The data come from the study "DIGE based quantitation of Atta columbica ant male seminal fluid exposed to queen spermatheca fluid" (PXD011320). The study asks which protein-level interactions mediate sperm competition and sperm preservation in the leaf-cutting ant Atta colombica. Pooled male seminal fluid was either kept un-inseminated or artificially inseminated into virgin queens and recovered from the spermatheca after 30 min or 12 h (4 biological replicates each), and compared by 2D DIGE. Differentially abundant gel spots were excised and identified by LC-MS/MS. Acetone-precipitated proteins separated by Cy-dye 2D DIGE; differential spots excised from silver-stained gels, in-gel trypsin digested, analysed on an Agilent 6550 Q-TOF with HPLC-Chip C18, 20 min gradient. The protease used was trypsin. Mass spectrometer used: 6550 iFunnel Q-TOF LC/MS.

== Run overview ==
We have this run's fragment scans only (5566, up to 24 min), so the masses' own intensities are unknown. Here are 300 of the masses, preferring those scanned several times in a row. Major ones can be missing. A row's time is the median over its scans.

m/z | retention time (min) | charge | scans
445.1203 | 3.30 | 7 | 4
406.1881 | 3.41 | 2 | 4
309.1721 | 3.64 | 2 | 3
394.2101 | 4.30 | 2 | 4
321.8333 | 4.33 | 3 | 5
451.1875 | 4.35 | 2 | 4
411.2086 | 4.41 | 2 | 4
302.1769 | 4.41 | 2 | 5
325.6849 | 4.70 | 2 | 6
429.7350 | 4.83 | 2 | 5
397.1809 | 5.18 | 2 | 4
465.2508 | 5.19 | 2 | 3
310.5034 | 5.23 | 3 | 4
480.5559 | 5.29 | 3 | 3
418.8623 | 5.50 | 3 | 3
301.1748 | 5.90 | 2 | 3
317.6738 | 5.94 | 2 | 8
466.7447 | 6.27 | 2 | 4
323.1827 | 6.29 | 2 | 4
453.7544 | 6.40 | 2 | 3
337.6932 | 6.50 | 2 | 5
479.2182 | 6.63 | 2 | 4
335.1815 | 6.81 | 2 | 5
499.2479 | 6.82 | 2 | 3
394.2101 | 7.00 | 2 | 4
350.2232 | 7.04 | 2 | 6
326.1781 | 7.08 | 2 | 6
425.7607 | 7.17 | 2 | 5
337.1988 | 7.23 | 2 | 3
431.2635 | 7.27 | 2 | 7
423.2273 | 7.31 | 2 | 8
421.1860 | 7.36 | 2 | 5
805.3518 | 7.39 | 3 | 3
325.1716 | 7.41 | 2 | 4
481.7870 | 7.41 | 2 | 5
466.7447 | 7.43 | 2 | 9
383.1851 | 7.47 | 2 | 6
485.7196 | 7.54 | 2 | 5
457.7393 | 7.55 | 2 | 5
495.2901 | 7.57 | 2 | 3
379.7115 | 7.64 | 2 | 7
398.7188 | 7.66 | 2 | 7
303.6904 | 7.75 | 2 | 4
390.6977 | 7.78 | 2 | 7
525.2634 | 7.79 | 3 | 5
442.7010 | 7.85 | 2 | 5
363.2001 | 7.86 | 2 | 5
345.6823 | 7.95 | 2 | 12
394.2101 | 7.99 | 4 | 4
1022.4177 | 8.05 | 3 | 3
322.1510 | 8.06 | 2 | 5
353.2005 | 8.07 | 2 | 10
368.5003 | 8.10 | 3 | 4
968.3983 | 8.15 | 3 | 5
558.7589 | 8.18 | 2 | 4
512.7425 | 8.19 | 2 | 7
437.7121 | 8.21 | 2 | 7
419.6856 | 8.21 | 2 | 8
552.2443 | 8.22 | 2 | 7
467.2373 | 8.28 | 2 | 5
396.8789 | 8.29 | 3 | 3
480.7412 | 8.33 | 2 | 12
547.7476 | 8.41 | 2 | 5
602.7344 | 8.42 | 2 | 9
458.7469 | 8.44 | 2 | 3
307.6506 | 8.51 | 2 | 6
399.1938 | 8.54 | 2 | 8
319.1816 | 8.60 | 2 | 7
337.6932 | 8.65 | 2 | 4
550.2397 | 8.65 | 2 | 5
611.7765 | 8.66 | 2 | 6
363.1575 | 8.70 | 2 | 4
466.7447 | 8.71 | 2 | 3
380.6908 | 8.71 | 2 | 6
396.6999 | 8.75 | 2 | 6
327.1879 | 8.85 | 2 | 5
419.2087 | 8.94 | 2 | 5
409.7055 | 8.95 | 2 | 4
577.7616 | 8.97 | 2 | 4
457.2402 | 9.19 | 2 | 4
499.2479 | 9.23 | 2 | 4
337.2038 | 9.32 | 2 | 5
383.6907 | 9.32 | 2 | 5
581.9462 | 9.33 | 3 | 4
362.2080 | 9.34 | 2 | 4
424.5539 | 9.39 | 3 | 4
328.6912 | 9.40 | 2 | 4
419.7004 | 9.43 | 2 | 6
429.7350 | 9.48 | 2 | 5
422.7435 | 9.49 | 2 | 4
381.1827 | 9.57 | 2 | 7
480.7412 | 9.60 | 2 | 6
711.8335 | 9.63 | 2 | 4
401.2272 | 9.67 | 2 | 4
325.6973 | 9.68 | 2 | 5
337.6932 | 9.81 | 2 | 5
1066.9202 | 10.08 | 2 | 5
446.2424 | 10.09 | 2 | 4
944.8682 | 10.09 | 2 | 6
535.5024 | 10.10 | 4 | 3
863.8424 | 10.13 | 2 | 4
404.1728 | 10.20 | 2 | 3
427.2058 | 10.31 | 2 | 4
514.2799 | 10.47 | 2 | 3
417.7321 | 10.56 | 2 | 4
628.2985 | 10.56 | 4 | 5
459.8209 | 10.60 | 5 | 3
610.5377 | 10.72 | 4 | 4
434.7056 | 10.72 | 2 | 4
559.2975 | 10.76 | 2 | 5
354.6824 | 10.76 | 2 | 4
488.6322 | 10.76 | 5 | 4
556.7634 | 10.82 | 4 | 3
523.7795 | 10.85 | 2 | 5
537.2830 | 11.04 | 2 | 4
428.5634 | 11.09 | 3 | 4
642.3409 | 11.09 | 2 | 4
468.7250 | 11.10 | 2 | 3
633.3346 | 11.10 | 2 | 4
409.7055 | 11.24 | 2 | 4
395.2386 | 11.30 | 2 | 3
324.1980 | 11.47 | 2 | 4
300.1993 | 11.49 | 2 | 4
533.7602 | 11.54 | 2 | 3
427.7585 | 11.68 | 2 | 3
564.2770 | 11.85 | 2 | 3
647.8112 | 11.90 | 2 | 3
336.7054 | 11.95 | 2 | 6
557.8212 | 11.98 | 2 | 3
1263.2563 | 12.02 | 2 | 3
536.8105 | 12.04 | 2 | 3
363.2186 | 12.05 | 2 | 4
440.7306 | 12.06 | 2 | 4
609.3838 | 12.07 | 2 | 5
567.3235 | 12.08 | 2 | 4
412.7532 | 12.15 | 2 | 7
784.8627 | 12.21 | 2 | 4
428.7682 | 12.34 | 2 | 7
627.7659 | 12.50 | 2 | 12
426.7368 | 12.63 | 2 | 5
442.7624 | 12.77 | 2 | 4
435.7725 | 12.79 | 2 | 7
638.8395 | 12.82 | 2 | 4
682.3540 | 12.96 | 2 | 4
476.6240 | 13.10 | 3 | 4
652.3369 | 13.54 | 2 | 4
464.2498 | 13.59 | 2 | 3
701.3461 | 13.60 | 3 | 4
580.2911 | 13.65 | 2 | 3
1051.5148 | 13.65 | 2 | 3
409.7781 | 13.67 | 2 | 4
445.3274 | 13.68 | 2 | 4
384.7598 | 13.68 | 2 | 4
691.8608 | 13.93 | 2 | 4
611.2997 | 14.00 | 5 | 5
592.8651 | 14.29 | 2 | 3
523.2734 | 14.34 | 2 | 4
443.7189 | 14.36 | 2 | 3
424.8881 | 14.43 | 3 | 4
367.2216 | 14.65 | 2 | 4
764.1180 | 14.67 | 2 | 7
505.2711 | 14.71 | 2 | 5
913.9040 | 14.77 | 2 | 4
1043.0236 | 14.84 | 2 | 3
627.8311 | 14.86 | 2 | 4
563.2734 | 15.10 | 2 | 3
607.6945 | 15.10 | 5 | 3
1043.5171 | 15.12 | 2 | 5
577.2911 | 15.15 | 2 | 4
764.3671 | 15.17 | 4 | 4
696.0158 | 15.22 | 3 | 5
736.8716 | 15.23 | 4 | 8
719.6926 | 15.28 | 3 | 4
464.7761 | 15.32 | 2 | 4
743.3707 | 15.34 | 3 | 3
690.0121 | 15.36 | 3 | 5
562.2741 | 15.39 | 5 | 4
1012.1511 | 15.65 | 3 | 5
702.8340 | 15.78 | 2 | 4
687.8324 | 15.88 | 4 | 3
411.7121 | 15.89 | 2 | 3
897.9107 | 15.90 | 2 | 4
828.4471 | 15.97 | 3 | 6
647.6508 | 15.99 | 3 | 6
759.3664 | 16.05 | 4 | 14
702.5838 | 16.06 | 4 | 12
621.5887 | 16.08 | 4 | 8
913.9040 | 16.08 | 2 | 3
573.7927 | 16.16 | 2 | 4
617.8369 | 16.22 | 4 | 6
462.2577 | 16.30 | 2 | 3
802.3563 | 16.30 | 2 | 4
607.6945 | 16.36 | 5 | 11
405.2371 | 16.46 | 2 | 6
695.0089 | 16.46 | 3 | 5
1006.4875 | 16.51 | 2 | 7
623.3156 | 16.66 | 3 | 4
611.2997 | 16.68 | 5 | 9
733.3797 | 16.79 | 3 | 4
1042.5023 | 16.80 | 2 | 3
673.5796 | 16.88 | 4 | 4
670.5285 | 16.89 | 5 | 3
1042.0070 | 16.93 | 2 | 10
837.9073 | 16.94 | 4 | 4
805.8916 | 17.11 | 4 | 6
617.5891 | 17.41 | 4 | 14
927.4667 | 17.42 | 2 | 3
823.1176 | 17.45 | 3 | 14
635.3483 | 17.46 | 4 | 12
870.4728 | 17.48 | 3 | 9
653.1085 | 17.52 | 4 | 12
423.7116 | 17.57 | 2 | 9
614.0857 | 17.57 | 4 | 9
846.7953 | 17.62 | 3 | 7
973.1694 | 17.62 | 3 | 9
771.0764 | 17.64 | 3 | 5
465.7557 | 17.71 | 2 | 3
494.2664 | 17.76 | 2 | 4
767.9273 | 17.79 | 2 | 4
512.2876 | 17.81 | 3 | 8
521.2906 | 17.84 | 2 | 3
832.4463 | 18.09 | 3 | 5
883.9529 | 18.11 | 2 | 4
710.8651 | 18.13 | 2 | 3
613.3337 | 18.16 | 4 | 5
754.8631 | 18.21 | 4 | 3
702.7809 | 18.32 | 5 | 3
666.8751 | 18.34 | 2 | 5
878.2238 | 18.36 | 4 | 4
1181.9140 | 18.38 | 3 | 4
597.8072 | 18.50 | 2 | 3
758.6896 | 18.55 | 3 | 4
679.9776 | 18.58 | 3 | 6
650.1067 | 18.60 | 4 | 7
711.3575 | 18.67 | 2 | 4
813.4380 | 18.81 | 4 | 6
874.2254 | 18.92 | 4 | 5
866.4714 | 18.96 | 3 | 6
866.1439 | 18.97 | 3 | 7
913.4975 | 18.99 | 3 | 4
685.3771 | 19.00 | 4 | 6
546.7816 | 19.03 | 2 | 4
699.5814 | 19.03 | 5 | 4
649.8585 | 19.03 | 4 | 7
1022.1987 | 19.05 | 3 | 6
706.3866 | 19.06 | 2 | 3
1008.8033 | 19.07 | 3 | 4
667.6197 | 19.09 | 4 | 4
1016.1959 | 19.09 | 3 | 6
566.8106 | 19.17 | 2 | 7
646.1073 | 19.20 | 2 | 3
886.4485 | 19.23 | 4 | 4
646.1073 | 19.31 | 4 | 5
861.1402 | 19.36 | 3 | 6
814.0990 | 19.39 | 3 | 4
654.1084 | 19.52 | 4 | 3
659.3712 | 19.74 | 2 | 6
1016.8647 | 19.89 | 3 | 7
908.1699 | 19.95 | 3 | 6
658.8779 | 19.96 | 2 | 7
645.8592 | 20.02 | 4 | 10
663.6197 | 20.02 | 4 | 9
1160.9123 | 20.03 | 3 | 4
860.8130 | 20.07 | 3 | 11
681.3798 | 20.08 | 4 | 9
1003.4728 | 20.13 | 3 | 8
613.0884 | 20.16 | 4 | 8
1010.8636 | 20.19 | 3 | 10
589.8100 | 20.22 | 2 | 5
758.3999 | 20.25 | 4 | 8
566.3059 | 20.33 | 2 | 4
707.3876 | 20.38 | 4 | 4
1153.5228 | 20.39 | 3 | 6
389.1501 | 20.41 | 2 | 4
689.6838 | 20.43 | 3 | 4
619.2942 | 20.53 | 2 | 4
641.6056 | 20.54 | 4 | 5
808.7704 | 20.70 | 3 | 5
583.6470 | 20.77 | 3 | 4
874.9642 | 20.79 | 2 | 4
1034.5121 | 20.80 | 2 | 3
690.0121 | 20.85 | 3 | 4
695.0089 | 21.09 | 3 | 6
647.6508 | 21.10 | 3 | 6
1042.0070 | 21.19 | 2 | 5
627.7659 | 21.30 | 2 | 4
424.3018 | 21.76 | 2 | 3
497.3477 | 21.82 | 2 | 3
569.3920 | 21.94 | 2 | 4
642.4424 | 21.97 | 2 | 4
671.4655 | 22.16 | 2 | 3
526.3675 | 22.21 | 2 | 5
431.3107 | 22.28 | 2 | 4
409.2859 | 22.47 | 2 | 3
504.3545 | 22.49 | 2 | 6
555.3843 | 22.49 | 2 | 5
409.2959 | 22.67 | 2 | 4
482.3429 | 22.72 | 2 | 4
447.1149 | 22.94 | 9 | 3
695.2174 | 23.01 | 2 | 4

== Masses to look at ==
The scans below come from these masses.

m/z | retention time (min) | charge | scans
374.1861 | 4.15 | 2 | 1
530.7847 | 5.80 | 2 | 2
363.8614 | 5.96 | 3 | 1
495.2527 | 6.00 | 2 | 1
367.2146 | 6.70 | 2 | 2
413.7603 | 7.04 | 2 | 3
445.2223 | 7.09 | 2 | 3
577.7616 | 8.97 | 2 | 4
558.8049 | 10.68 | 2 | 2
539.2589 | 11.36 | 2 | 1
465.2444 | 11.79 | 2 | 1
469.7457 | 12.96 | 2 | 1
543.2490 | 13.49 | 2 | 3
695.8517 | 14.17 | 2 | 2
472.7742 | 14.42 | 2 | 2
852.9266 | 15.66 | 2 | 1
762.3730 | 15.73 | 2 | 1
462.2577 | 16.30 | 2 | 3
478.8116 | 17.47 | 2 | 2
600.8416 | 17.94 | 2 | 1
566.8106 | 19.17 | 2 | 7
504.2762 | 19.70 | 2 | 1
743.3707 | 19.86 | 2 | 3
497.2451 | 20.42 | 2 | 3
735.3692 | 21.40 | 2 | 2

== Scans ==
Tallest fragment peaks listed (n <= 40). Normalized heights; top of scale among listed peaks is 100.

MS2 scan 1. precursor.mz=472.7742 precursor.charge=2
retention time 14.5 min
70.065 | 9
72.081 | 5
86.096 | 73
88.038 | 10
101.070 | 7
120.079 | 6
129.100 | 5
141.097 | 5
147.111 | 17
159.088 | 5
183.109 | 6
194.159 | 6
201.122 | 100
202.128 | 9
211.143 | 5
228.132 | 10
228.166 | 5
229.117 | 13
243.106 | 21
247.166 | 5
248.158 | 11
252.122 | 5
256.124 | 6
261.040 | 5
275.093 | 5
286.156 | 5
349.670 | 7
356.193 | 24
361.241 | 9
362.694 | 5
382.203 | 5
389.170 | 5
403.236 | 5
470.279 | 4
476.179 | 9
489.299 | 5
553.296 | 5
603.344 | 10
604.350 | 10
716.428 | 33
Top candidate: DILNQITK, 0.99
Peak annotations:
147.11  y1
248.16  y2
361.24  y3
489.30  y4
603.34  y5
716.43  y6
229.12  b2
129.10  y1-H2O
88.04  a1
201.12  a2
228.13  LN internal
243.11  NQ internal
356.19  LNQ internal
86.10  immonium L/I
101.07  immonium Q

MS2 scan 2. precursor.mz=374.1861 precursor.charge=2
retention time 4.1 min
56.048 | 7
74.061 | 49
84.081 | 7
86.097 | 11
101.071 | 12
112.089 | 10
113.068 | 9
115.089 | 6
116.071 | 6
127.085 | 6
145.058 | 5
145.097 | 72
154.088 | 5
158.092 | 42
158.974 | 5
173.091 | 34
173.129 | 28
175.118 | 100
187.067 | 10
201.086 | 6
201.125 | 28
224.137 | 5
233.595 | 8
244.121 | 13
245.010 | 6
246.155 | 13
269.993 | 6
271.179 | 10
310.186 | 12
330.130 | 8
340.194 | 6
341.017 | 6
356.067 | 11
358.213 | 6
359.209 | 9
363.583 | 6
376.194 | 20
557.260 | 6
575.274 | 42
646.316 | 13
Top candidate: TAAEEAR, 0.90
Peak annotations:
175.12  y1
246.16  y2
575.27  y5
646.32  y6
173.09  b2
158.09  y1-NH3
557.26  y5-H2O
74.06  a1
145.10  a2
201.09  AE internal
330.13  AEE internal

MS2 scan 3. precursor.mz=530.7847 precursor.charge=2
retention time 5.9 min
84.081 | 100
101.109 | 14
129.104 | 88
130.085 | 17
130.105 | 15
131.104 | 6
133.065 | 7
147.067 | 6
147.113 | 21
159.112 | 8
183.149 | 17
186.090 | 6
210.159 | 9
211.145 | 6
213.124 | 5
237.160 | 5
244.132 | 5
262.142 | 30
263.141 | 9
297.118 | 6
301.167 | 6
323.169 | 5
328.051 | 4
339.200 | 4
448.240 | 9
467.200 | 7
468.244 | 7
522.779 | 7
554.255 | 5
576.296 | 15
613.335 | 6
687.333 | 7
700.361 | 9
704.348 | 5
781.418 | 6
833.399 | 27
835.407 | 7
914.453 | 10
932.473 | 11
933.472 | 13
Top candidate: KVEQGASVDK, 0.99
Peak annotations:
147.11  y1
262.14  y2
448.24  y4
576.30  y6
704.35  y7
833.40  y8
932.47  y9
613.34  b6
700.36  b7
914.45  b9
129.10  y1-H2O
130.09  y1-NH3
244.13  y2-H2O
687.33  y7-NH3
210.16  b2-H2O
211.15  b2-NH3
339.20  b3-H2O
468.24  b4-NH3
263.14  b5-NH3^2
781.42  b8-H2O
101.11  a1
84.08  immonium K-NH3
130.11  y1-H2O+i

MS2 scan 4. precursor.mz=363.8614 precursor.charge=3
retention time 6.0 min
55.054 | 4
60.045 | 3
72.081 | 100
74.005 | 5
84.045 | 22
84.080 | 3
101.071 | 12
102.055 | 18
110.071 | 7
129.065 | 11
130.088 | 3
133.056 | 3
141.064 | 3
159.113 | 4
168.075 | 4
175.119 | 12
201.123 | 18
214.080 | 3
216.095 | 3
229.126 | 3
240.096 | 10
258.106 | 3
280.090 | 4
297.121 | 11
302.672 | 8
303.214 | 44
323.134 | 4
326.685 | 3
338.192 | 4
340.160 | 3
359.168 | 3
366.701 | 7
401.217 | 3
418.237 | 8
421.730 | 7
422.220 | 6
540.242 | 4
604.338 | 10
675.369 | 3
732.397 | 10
Top candidate: VEQGASVDKR as its M+1 isotope, 0.99
Peak annotations:
175.12  y1
303.21  y2
418.24  y3
604.34  y5
302.67  y5^2
675.37  y6
338.19  y6^2
732.40  y7
366.70  y7^2
401.22  y3-NH3
421.73  y8-H2O^2
422.22  y8-NH3^2
201.12  a2
129.07  GA internal
216.10  GAS internal
240.10  EQ-H2O internal
258.11  EQ internal
60.05  immonium S
72.08  immonium V
84.05  immonium E-H2O
84.08  immonium K-NH3
101.07  immonium Q
102.06  immonium E

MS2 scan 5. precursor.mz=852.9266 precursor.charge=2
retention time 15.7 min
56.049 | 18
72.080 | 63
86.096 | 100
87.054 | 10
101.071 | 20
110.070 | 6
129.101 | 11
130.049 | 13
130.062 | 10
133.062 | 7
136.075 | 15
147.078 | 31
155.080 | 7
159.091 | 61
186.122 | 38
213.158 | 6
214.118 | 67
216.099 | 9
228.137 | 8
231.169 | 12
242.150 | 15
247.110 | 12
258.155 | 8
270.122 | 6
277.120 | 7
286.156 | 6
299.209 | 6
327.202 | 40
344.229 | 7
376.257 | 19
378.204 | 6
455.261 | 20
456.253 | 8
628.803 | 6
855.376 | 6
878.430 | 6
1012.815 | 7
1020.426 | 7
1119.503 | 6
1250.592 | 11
Top candidate: NVLQPSSVDSQTAM(ox)VL, 0.80; else something else, 0.20
Peak annotations:
231.17  y2
378.20  y3
1250.59  y12
214.12  b2
327.20  b3
455.26  b4
213.16  y2-H2O
87.05  a1
186.12  a2
299.21  a3
216.10  SQ internal
242.15  LQ internal
247.11  M(ox)V internal
72.08  immonium V
86.10  immonium L/I
101.07  immonium Q

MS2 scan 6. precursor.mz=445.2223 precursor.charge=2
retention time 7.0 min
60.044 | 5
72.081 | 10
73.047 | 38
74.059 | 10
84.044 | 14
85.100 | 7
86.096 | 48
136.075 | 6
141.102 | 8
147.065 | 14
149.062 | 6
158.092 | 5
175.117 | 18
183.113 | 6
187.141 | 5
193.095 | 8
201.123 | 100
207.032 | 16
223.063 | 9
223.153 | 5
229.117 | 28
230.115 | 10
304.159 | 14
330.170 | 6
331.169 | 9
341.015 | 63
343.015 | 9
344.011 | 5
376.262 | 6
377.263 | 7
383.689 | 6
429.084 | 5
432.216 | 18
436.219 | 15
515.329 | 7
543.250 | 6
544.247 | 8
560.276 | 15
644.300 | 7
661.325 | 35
Top candidate: DLTQQER, 0.98
Peak annotations:
175.12  y1
304.16  y2
432.22  y3
560.28  y4
661.33  y5
331.17  y5^2
229.12  b2
330.17  b3
158.09  y1-NH3
543.25  y4-NH3
644.30  y5-NH3
201.12  a2
436.22  prec-H2O^2
230.12  TQ internal
74.06  immonium T
84.04  immonium E-H2O
86.10  immonium L/I

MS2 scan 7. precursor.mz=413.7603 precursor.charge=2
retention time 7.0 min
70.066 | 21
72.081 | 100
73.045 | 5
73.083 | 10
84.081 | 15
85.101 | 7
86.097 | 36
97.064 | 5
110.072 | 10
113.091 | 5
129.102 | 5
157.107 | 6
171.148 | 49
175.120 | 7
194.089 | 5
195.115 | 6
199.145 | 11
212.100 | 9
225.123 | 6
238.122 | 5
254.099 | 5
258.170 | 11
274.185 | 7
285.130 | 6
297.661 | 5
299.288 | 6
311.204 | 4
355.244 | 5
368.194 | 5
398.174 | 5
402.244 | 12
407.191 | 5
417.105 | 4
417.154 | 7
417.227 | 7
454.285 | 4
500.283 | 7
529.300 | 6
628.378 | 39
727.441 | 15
Top candidate: VVVRPEK, 0.85; else something else, 0.15
Peak annotations:
529.30  y4
628.38  y5
727.44  y6
199.15  b2
129.10  y1-H2O
171.15  a2
355.24  VVR internal
70.07  immonium P
72.08  immonium V
84.08  immonium K-NH3
73.08  immonium V+i

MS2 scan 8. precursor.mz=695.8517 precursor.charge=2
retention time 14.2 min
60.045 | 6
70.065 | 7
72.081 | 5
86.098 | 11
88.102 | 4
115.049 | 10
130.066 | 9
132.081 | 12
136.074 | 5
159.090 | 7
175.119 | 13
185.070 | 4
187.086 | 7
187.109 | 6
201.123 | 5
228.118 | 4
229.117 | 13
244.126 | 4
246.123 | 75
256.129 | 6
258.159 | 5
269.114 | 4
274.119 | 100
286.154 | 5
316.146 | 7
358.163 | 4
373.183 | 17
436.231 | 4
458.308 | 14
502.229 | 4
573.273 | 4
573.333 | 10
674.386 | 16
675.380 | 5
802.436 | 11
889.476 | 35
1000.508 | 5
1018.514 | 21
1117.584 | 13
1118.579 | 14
Top candidate: SWVESQTDGIIR, 0.99
Peak annotations:
175.12  y1
458.31  y4
573.33  y5
674.39  y6
802.44  y7
889.48  y8
1018.51  y9
1117.58  y10
274.12  b2
373.18  b3
502.23  b4
436.23  y8-H2O^2
1000.51  y9-H2O
60.05  a1
246.12  a2
201.12  VE-CO internal
229.12  VE internal
258.16  WV-CO internal
286.15  WV internal
72.08  immonium V
86.10  immonium L/I
159.09  immonium W
1118.58  y10+i

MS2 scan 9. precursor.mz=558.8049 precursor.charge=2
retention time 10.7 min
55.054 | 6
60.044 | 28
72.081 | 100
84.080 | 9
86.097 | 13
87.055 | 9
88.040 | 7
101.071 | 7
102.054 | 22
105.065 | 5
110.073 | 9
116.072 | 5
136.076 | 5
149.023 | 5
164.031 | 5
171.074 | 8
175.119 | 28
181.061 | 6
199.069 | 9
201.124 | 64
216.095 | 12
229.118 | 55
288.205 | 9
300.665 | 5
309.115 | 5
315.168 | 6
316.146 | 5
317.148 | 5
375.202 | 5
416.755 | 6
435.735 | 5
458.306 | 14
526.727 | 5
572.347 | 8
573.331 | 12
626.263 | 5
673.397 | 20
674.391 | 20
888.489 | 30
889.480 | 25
Top candidate: VESQTNGIIR, 0.99
Peak annotations:
175.12  y1
288.21  y2
458.31  y4
572.35  y5
673.40  y6
888.49  y8
229.12  b2
316.15  b3
435.74  y8-H2O^2
201.12  a2
60.04  immonium S
72.08  immonium V
86.10  immonium L/I
87.06  immonium N
101.07  immonium Q
102.05  immonium E

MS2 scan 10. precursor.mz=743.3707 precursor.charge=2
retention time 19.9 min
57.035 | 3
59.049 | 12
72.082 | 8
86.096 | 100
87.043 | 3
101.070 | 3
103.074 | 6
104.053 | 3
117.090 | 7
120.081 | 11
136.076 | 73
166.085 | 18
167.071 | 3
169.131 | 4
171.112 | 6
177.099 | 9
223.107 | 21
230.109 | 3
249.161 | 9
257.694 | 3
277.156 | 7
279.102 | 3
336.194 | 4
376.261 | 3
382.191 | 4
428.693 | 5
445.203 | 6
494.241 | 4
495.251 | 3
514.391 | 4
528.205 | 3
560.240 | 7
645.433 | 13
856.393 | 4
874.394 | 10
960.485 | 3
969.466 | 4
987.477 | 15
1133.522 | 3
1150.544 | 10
Top candidate: VPSLM(ox)DSQLYLGF, 0.75; else something else, 0.25
Peak annotations:
166.09  y1
223.11  y2
336.19  y3
874.39  b8
987.48  b9
1150.54  b10
856.39  b8-H2O
969.47  b9-H2O
1133.52  b10-NH3
169.13  a2
171.11  LG internal
249.16  LY-CO internal
277.16  LY internal
560.24  PSLM(ox)D internal
72.08  immonium V
86.10  immonium L/I
101.07  immonium Q
104.05  immonium M
120.08  immonium F
136.08  immonium Y

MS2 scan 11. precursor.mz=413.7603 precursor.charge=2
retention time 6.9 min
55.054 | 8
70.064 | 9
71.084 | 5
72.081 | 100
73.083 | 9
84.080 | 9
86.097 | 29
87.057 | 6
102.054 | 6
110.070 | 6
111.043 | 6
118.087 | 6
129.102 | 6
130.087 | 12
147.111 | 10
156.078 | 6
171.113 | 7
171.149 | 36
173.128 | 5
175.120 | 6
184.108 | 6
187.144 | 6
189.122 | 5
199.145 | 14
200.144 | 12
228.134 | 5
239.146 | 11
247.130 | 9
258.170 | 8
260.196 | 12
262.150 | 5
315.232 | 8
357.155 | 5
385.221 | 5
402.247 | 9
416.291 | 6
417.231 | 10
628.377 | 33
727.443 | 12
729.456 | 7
The same precursor as scan 7 and at about the same time. Recurring here: that scan's b2, y5 and y6.
Top candidate: VVVRPEK, 0.85; else something else, 0.15
Peak annotations:
147.11  y1
628.38  y5
727.44  y6
199.15  b2
129.10  y1-H2O
130.09  y1-NH3
171.15  a2
70.06  immonium P
72.08  immonium V
84.08  immonium K-NH3
102.05  immonium E
73.08  immonium V+i

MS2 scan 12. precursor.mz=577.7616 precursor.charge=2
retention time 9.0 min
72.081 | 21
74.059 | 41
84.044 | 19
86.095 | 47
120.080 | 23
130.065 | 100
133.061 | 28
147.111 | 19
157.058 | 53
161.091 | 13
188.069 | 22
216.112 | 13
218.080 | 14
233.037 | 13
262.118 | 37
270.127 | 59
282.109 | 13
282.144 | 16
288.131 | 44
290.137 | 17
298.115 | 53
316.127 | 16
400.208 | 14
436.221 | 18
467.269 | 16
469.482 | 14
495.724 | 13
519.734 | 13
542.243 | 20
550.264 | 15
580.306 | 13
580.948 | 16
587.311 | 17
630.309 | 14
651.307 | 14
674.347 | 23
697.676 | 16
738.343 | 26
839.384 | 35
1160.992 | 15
Top candidate: EWTSTNAM(ox)AK, 0.99
Peak annotations:
147.11  y1
436.22  y4
550.26  y5
651.31  y6
738.34  y7
839.38  y8
316.13  b2
587.31  y6-CH4SO
674.35  y7-CH4SO
298.12  b2-H2O
288.13  a2
74.06  immonium T
84.04  immonium E-H2O

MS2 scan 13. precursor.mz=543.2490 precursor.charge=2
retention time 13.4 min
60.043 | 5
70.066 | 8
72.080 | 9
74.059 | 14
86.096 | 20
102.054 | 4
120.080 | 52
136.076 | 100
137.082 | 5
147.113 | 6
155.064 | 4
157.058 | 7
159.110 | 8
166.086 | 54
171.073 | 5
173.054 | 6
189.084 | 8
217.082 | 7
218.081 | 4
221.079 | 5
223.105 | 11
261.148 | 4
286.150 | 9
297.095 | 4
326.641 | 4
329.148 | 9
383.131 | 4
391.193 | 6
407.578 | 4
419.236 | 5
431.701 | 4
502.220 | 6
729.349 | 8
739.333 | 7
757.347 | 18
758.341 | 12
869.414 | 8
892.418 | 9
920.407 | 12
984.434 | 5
Top candidate: TDERPASYF, 0.98
Peak annotations:
166.09  y1
329.15  y2
869.41  y7
984.43  y8
217.08  b2
502.22  b4
757.35  b7
920.41  b8
739.33  b7-H2O
74.06  a1
189.08  a2
729.35  a7
892.42  a8
286.15  ER internal
70.07  immonium P
102.05  immonium E
120.08  immonium F
136.08  immonium Y

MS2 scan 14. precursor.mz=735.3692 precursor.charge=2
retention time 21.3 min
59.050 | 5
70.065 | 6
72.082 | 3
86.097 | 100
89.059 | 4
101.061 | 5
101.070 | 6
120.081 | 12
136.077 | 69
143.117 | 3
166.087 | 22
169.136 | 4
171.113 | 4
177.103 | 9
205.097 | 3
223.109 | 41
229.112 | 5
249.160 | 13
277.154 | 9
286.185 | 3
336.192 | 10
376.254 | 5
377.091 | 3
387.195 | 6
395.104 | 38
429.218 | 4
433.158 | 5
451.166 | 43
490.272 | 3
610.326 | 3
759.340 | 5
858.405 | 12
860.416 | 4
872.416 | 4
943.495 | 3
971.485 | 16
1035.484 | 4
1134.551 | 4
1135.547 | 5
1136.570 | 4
Top candidate: VPSLMDSQLYLGF, 0.80; else something else, 0.20
Peak annotations:
166.09  y1
223.11  y2
336.19  y3
858.41  b8
971.49  b9
1134.55  b10
205.10  y2-H2O
169.14  a2
943.50  a9
143.12  LG-CO internal
171.11  LG internal
249.16  LY-CO internal
277.15  LY internal
429.22  PSLM internal
70.07  immonium P
72.08  immonium V
86.10  immonium L/I
101.07  immonium Q
120.08  immonium F
136.08  immonium Y
1135.55  b10+i

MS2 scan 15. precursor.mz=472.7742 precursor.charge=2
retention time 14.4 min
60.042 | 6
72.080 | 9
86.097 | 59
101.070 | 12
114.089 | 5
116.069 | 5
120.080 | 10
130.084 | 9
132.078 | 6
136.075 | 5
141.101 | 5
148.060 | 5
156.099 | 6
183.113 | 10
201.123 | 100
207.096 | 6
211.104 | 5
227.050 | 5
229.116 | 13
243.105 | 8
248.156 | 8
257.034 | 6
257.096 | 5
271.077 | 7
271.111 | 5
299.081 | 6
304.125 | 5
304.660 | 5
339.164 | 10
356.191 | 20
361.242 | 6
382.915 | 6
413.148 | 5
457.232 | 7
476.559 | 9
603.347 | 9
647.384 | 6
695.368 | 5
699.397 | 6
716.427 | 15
The same precursor as scan 1 and at about the same time. Shared peaks include scan 1's b2, y2, y3, y5 and y6.
Top candidate: DILNQITK, 0.90
Peak annotations:
248.16  y2
361.24  y3
603.35  y5
716.43  y6
229.12  b2
130.08  y1-NH3
699.40  y6-NH3
211.10  b2-H2O
201.12  a2
243.11  NQ internal
356.19  LNQ internal
86.10  immonium L/I
101.07  immonium Q

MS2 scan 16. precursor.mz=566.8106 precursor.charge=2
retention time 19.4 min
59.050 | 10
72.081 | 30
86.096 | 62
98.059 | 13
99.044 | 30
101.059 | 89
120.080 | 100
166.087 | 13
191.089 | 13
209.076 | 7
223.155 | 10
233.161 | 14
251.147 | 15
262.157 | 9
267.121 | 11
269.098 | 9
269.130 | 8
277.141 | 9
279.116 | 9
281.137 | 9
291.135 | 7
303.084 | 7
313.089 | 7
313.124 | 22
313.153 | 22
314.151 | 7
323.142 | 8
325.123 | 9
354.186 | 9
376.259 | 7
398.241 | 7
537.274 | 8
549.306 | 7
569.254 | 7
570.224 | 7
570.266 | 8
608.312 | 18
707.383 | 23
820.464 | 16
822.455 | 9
Top candidate: HIATNAVLFF, 0.99
Peak annotations:
166.09  y1
313.15  y2
251.15  b2
537.27  b5
608.31  b6
707.38  b7
820.46  b8
223.16  a2
398.24  NAVL internal
72.08  immonium V
86.10  immonium L/I
120.08  immonium F

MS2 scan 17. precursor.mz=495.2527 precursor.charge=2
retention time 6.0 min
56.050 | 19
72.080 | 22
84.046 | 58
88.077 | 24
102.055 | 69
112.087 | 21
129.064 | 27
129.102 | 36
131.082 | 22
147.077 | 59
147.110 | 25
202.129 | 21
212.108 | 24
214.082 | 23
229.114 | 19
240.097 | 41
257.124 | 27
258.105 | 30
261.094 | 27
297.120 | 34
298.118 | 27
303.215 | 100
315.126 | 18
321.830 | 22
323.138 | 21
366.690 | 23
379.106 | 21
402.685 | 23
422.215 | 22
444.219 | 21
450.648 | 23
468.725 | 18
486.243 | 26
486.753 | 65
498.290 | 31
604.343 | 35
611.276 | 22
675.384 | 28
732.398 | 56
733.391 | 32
Top candidate: EQGASVDKR, 0.95
Peak annotations:
303.22  y2
604.34  y5
675.38  y6
732.40  y7
258.11  b2
315.13  b3
422.22  y8-NH3^2
240.10  b2-H2O
297.12  b3-H2O
102.06  a1
486.24  prec-H2O^2
257.12  QGA internal
72.08  immonium V
84.05  immonium E-H2O
112.09  immonium R-NH3

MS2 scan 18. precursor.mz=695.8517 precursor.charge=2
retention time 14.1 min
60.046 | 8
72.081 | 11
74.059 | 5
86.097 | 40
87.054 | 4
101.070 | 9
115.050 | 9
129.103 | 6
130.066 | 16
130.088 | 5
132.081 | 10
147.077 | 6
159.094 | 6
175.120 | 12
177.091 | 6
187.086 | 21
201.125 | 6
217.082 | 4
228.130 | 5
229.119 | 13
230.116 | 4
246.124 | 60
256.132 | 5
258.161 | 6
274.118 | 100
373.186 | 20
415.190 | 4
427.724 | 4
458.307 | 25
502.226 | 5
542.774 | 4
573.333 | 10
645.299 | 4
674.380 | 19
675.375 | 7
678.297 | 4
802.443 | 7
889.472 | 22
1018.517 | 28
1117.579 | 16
The same precursor as scan 8 and at about the same time. Recurring here: that scan's y1, y4, y5, y6, y7, y8, y9 and y10.
Top candidate: SWVESQTDGIIR, 0.99
Peak annotations:
175.12  y1
458.31  y4
573.33  y5
674.38  y6
802.44  y7
889.47  y8
1018.52  y9
1117.58  y10
274.12  b2
373.19  b3
502.23  b4
246.12  a2
201.13  VE-CO internal
217.08  ES internal
229.12  VE internal
72.08  immonium V
74.06  immonium T
86.10  immonium L/I
101.07  immonium Q
159.09  immonium W

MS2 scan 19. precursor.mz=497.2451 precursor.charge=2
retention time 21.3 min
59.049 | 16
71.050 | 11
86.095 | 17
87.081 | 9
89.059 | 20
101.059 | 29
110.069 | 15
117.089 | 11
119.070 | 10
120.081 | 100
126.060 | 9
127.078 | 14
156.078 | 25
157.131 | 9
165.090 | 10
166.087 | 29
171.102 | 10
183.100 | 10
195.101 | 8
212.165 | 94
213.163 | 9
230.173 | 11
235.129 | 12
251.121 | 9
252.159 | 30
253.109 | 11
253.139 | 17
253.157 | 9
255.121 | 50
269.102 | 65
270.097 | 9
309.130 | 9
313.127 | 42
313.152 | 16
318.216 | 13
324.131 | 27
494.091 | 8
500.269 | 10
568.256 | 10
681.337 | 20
Top candidate: ADHPFLFF, 0.95
Peak annotations:
166.09  y1
313.15  y2
324.13  b3
568.26  b5
681.34  b6
86.10  immonium L/I
120.08  immonium F

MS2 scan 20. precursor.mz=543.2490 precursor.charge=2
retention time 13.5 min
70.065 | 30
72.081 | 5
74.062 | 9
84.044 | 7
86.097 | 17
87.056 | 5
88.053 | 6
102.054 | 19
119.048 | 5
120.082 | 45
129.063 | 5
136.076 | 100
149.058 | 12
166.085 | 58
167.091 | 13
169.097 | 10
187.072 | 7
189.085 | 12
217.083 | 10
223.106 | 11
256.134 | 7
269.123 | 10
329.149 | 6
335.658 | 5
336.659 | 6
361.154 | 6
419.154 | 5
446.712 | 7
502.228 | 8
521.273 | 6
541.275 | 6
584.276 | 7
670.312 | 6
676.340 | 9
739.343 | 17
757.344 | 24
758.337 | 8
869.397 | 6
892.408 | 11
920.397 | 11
Same precursor as scan 13 and at about the same time. Recurring here: scan 13's b2, b4, b7, b8, y1 and y2.
Top candidate: TDERPASYF, 0.98
Peak annotations:
166.09  y1
329.15  y2
584.28  y5
217.08  b2
502.23  b4
670.31  b6
335.66  b6^2
757.34  b7
920.40  b8
739.34  b7-H2O
189.09  a2
892.41  a8
169.10  PA internal
70.07  immonium P
84.04  immonium E-H2O
102.05  immonium E
120.08  immonium F
136.08  immonium Y

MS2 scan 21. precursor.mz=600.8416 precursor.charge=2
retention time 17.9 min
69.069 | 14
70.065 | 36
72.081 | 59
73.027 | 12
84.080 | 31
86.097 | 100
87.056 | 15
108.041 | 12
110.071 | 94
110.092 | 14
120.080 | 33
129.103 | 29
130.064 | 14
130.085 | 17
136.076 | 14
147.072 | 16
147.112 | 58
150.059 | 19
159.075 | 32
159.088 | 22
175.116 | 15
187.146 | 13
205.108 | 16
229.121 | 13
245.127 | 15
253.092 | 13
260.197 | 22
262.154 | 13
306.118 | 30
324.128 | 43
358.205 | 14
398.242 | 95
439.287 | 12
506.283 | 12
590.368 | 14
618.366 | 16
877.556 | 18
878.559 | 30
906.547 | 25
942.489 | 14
Top candidate: ADHPFLFLIK, 0.35; else something else, 0.65
Peak annotations:
147.11  y1
260.20  y2
877.56  y7
439.29  y7^2
324.13  b3
129.10  y1-H2O
130.09  y1-NH3
306.12  b3-H2O
159.08  a2
245.13  PF internal
253.09  DH internal
618.37  PFLFL internal
70.07  immonium P
84.08  immonium K-NH3
86.10  immonium L/I
110.07  immonium H
120.08  immonium F

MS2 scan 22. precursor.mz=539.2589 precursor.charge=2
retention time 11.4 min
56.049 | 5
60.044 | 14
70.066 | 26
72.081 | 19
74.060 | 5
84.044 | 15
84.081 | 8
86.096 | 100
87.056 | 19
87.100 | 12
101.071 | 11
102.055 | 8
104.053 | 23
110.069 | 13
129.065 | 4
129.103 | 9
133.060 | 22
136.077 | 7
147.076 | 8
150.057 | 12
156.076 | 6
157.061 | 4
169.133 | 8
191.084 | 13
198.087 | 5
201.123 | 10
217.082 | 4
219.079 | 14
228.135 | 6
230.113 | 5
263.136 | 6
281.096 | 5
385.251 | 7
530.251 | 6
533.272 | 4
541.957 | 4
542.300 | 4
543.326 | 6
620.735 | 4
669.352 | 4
Top candidate: QESKPVQMM, 0.35; else something else, 0.65
Peak annotations:
150.06  y1
281.10  y2
669.35  b6
101.07  a1
230.11  a2
530.25  prec-H2O^2
60.04  immonium S
70.07  immonium P
72.08  immonium V
84.04  immonium E-H2O
84.08  immonium K-NH3
102.06  immonium E
104.05  immonium M

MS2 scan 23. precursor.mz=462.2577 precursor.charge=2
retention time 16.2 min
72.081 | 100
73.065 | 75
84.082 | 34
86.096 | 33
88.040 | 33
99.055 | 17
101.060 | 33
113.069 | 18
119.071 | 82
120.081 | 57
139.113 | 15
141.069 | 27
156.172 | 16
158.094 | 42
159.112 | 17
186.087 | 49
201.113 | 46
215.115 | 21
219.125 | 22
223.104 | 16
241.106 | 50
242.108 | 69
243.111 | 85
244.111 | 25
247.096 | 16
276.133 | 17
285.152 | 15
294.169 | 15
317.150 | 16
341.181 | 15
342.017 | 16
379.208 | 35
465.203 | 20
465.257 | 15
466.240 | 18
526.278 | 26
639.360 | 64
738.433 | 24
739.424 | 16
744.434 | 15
Top candidate: NAVLFFGR, 0.95
Peak annotations:
379.21  y3
526.28  y4
639.36  y5
738.43  y6
186.09  b2
285.15  b3
215.12  y2-NH3
158.09  a2
72.08  immonium V
86.10  immonium L/I
120.08  immonium F

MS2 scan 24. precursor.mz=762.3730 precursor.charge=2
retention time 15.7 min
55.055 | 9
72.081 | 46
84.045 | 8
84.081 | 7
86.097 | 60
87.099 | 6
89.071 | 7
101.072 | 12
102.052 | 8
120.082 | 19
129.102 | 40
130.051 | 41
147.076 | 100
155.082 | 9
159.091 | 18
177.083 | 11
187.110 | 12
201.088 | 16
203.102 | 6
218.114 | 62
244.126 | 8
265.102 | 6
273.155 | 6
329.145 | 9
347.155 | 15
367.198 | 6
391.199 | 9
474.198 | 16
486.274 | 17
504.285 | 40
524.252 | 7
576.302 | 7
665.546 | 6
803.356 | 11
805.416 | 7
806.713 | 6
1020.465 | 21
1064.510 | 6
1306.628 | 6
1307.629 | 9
Top candidate: FDKLPGFGDSIEAQ, 0.99
Peak annotations:
147.08  y1
218.11  y2
347.16  y3
1020.47  y10
391.20  b3
504.29  b4
805.42  b7
1064.51  b10
1306.63  b12
130.05  y1-NH3
201.09  y2-NH3
329.15  y3-H2O
486.27  b4-H2O
524.25  b10-NH3^2
155.08  PG internal
474.20  PGFGD internal
84.05  immonium E-H2O
84.08  immonium K-NH3
86.10  immonium L/I
101.07  immonium Q
120.08  immonium F
1307.63  b12+i

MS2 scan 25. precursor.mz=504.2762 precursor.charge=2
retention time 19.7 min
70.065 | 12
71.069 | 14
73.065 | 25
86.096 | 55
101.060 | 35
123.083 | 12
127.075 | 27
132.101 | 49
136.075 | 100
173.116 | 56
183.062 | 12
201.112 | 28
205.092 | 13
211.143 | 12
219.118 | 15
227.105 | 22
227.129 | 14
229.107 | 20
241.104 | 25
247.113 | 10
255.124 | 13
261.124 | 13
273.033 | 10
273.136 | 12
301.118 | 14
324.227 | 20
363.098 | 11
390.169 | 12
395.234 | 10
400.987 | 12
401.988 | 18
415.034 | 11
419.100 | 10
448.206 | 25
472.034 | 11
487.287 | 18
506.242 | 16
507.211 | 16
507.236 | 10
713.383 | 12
Top candidate: YPILPEYL, 0.55; else something else, 0.45
Peak annotations:
132.10  y1
261.12  b2
487.29  b4
713.38  b6
324.23  PIL internal
70.07  immonium P
86.10  immonium L/I
136.08  immonium Y

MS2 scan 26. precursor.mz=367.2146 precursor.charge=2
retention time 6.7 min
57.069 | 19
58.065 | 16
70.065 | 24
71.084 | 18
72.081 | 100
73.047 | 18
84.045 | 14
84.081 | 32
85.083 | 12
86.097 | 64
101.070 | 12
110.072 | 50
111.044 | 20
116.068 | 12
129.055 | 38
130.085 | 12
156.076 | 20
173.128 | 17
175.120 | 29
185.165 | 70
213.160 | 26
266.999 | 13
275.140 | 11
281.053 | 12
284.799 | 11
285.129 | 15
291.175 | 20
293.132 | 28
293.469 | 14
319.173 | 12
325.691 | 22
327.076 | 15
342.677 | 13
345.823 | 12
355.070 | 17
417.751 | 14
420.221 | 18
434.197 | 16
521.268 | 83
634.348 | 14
Top candidate: IVTSSAR, 0.90
Peak annotations:
175.12  y1
420.22  y4
521.27  y5
213.16  b2
185.17  a2
72.08  immonium V
86.10  immonium L/I

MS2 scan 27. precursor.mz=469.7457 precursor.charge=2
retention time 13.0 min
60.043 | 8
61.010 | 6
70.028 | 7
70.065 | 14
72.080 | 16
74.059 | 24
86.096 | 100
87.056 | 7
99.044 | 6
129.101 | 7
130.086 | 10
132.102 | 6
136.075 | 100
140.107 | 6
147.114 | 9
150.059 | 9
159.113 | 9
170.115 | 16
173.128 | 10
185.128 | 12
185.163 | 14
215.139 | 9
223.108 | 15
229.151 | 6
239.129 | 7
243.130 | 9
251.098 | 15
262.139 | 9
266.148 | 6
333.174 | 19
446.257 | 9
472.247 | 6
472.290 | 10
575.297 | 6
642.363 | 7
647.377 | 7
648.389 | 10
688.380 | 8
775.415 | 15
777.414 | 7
Top candidate: YSLEIADK, 0.99
Peak annotations:
147.11  y1
262.14  y2
333.17  y3
446.26  y4
575.30  y5
688.38  y6
775.42  y7
251.10  b2
129.10  y1-H2O
130.09  y1-NH3
223.11  a2
185.13  IA internal
215.14  LE-CO internal
243.13  LE internal
60.04  immonium S
86.10  immonium L/I
136.08  immonium Y

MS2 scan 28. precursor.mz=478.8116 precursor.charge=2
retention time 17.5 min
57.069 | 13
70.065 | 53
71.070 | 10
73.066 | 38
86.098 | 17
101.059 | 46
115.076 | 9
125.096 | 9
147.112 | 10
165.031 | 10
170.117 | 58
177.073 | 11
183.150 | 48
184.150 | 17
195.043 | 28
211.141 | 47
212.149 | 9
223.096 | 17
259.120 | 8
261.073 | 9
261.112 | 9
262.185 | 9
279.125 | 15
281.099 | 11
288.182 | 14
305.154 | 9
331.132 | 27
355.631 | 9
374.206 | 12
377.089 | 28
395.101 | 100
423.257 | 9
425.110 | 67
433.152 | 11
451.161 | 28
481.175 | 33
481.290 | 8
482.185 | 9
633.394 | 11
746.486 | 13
Top candidate: PILPIYLK, 0.45; else something else, 0.55
Peak annotations:
147.11  y1
423.26  y3
633.39  y5
746.49  y6
211.14  b2
183.15  a2
374.21  PIY internal
70.07  immonium P
86.10  immonium L/I
71.07  immonium P+i

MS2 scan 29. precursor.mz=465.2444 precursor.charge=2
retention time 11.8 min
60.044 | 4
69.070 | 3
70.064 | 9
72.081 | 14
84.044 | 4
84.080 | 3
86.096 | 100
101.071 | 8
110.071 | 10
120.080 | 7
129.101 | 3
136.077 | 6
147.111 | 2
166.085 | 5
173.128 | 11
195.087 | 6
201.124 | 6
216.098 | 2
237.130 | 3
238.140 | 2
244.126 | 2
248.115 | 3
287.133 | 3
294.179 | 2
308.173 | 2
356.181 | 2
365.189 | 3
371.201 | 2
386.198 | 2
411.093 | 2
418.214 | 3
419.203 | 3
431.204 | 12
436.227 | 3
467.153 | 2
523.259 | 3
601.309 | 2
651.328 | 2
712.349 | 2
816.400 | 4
Top candidate: ISQAVHGAF, 0.98
Peak annotations:
166.09  y1
431.20  y4
601.31  y6
365.19  y7^2
816.40  y8
201.12  b2
712.35  y7-NH3
173.13  a2
195.09  HG internal
216.10  SQ internal
287.13  SQA internal
308.17  AVH internal
436.23  QAVH internal
60.04  immonium S
72.08  immonium V
84.04  immonium Q-NH3
86.10  immonium L/I
101.07  immonium Q
110.07  immonium H
120.08  immonium F

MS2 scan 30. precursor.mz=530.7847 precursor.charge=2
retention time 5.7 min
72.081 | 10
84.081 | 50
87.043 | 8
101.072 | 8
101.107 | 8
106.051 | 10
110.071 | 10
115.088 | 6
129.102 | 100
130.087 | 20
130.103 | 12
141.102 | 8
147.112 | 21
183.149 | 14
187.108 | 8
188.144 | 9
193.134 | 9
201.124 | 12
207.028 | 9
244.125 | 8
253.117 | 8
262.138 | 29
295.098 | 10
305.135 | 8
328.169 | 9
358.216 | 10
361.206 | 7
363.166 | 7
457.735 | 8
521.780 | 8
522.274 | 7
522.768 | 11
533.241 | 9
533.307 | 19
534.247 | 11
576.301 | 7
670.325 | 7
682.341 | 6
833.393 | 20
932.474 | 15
The same precursor as scan 3 and at about the same time. Recurring here: that scan's y1, y2, y6, y8 and y9.
Top candidate: KVEQGASVDK, 0.99
Peak annotations:
147.11  y1
262.14  y2
361.21  y3
576.30  y6
833.39  y8
932.47  y9
457.74  b9^2
129.10  y1-H2O
130.09  y1-NH3
244.13  y2-H2O
682.34  b7-H2O
101.11  a1
521.78  prec-H2O^2
522.27  prec-NH3^2
72.08  immonium V
84.08  immonium K-NH3
101.07  immonium Q

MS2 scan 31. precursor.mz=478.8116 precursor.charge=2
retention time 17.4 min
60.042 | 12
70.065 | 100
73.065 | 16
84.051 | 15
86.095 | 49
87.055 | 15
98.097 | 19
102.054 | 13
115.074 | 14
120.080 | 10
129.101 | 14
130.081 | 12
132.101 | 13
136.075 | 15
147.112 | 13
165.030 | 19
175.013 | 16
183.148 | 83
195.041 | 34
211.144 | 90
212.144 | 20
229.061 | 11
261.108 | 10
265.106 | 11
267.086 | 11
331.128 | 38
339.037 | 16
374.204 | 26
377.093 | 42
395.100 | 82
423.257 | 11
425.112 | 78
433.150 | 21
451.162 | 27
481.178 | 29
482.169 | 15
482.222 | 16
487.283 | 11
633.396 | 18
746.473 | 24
Top candidate: PILPIYLK, 0.95
Peak annotations:
147.11  y1
423.26  y3
633.40  y5
746.47  y6
211.14  b2
129.10  y1-H2O
183.15  a2
374.20  PIY internal
70.07  immonium P
86.10  immonium L/I
136.08  immonium Y

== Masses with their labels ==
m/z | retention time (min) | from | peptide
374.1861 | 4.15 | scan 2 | TAAEEAR
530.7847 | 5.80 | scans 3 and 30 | KVEQGASVDK
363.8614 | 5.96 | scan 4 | VEQGASVDKR as its M+1 isotope
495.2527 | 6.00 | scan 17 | EQGASVDKR
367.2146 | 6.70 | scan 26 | IVTSSAR
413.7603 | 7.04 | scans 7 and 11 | VVVRPEK
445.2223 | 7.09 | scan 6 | DLTQQER
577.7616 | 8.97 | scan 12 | EWTSTNAM(ox)AK
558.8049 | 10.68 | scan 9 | VESQTNGIIR
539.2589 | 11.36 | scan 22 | QESKPVQMM (only a guess)
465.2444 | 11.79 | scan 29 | ISQAVHGAF
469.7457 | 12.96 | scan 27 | YSLEIADK
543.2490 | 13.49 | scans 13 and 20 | TDERPASYF
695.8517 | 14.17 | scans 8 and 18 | SWVESQTDGIIR
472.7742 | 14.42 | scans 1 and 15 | DILNQITK
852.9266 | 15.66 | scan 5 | NVLQPSSVDSQTAM(ox)VL (uncertain)
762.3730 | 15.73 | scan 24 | FDKLPGFGDSIEAQ
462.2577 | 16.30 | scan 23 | NAVLFFGR
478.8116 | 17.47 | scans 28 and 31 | PILPIYLK
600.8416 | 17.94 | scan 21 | ADHPFLFLIK (only a guess)
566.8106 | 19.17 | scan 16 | HIATNAVLFF
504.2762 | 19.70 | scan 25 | YPILPEYL (uncertain)
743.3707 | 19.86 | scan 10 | VPSLM(ox)DSQLYLGF (uncertain)
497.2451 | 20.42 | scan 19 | ADHPFLFF
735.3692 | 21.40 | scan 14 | VPSLMDSQLYLGF (uncertain)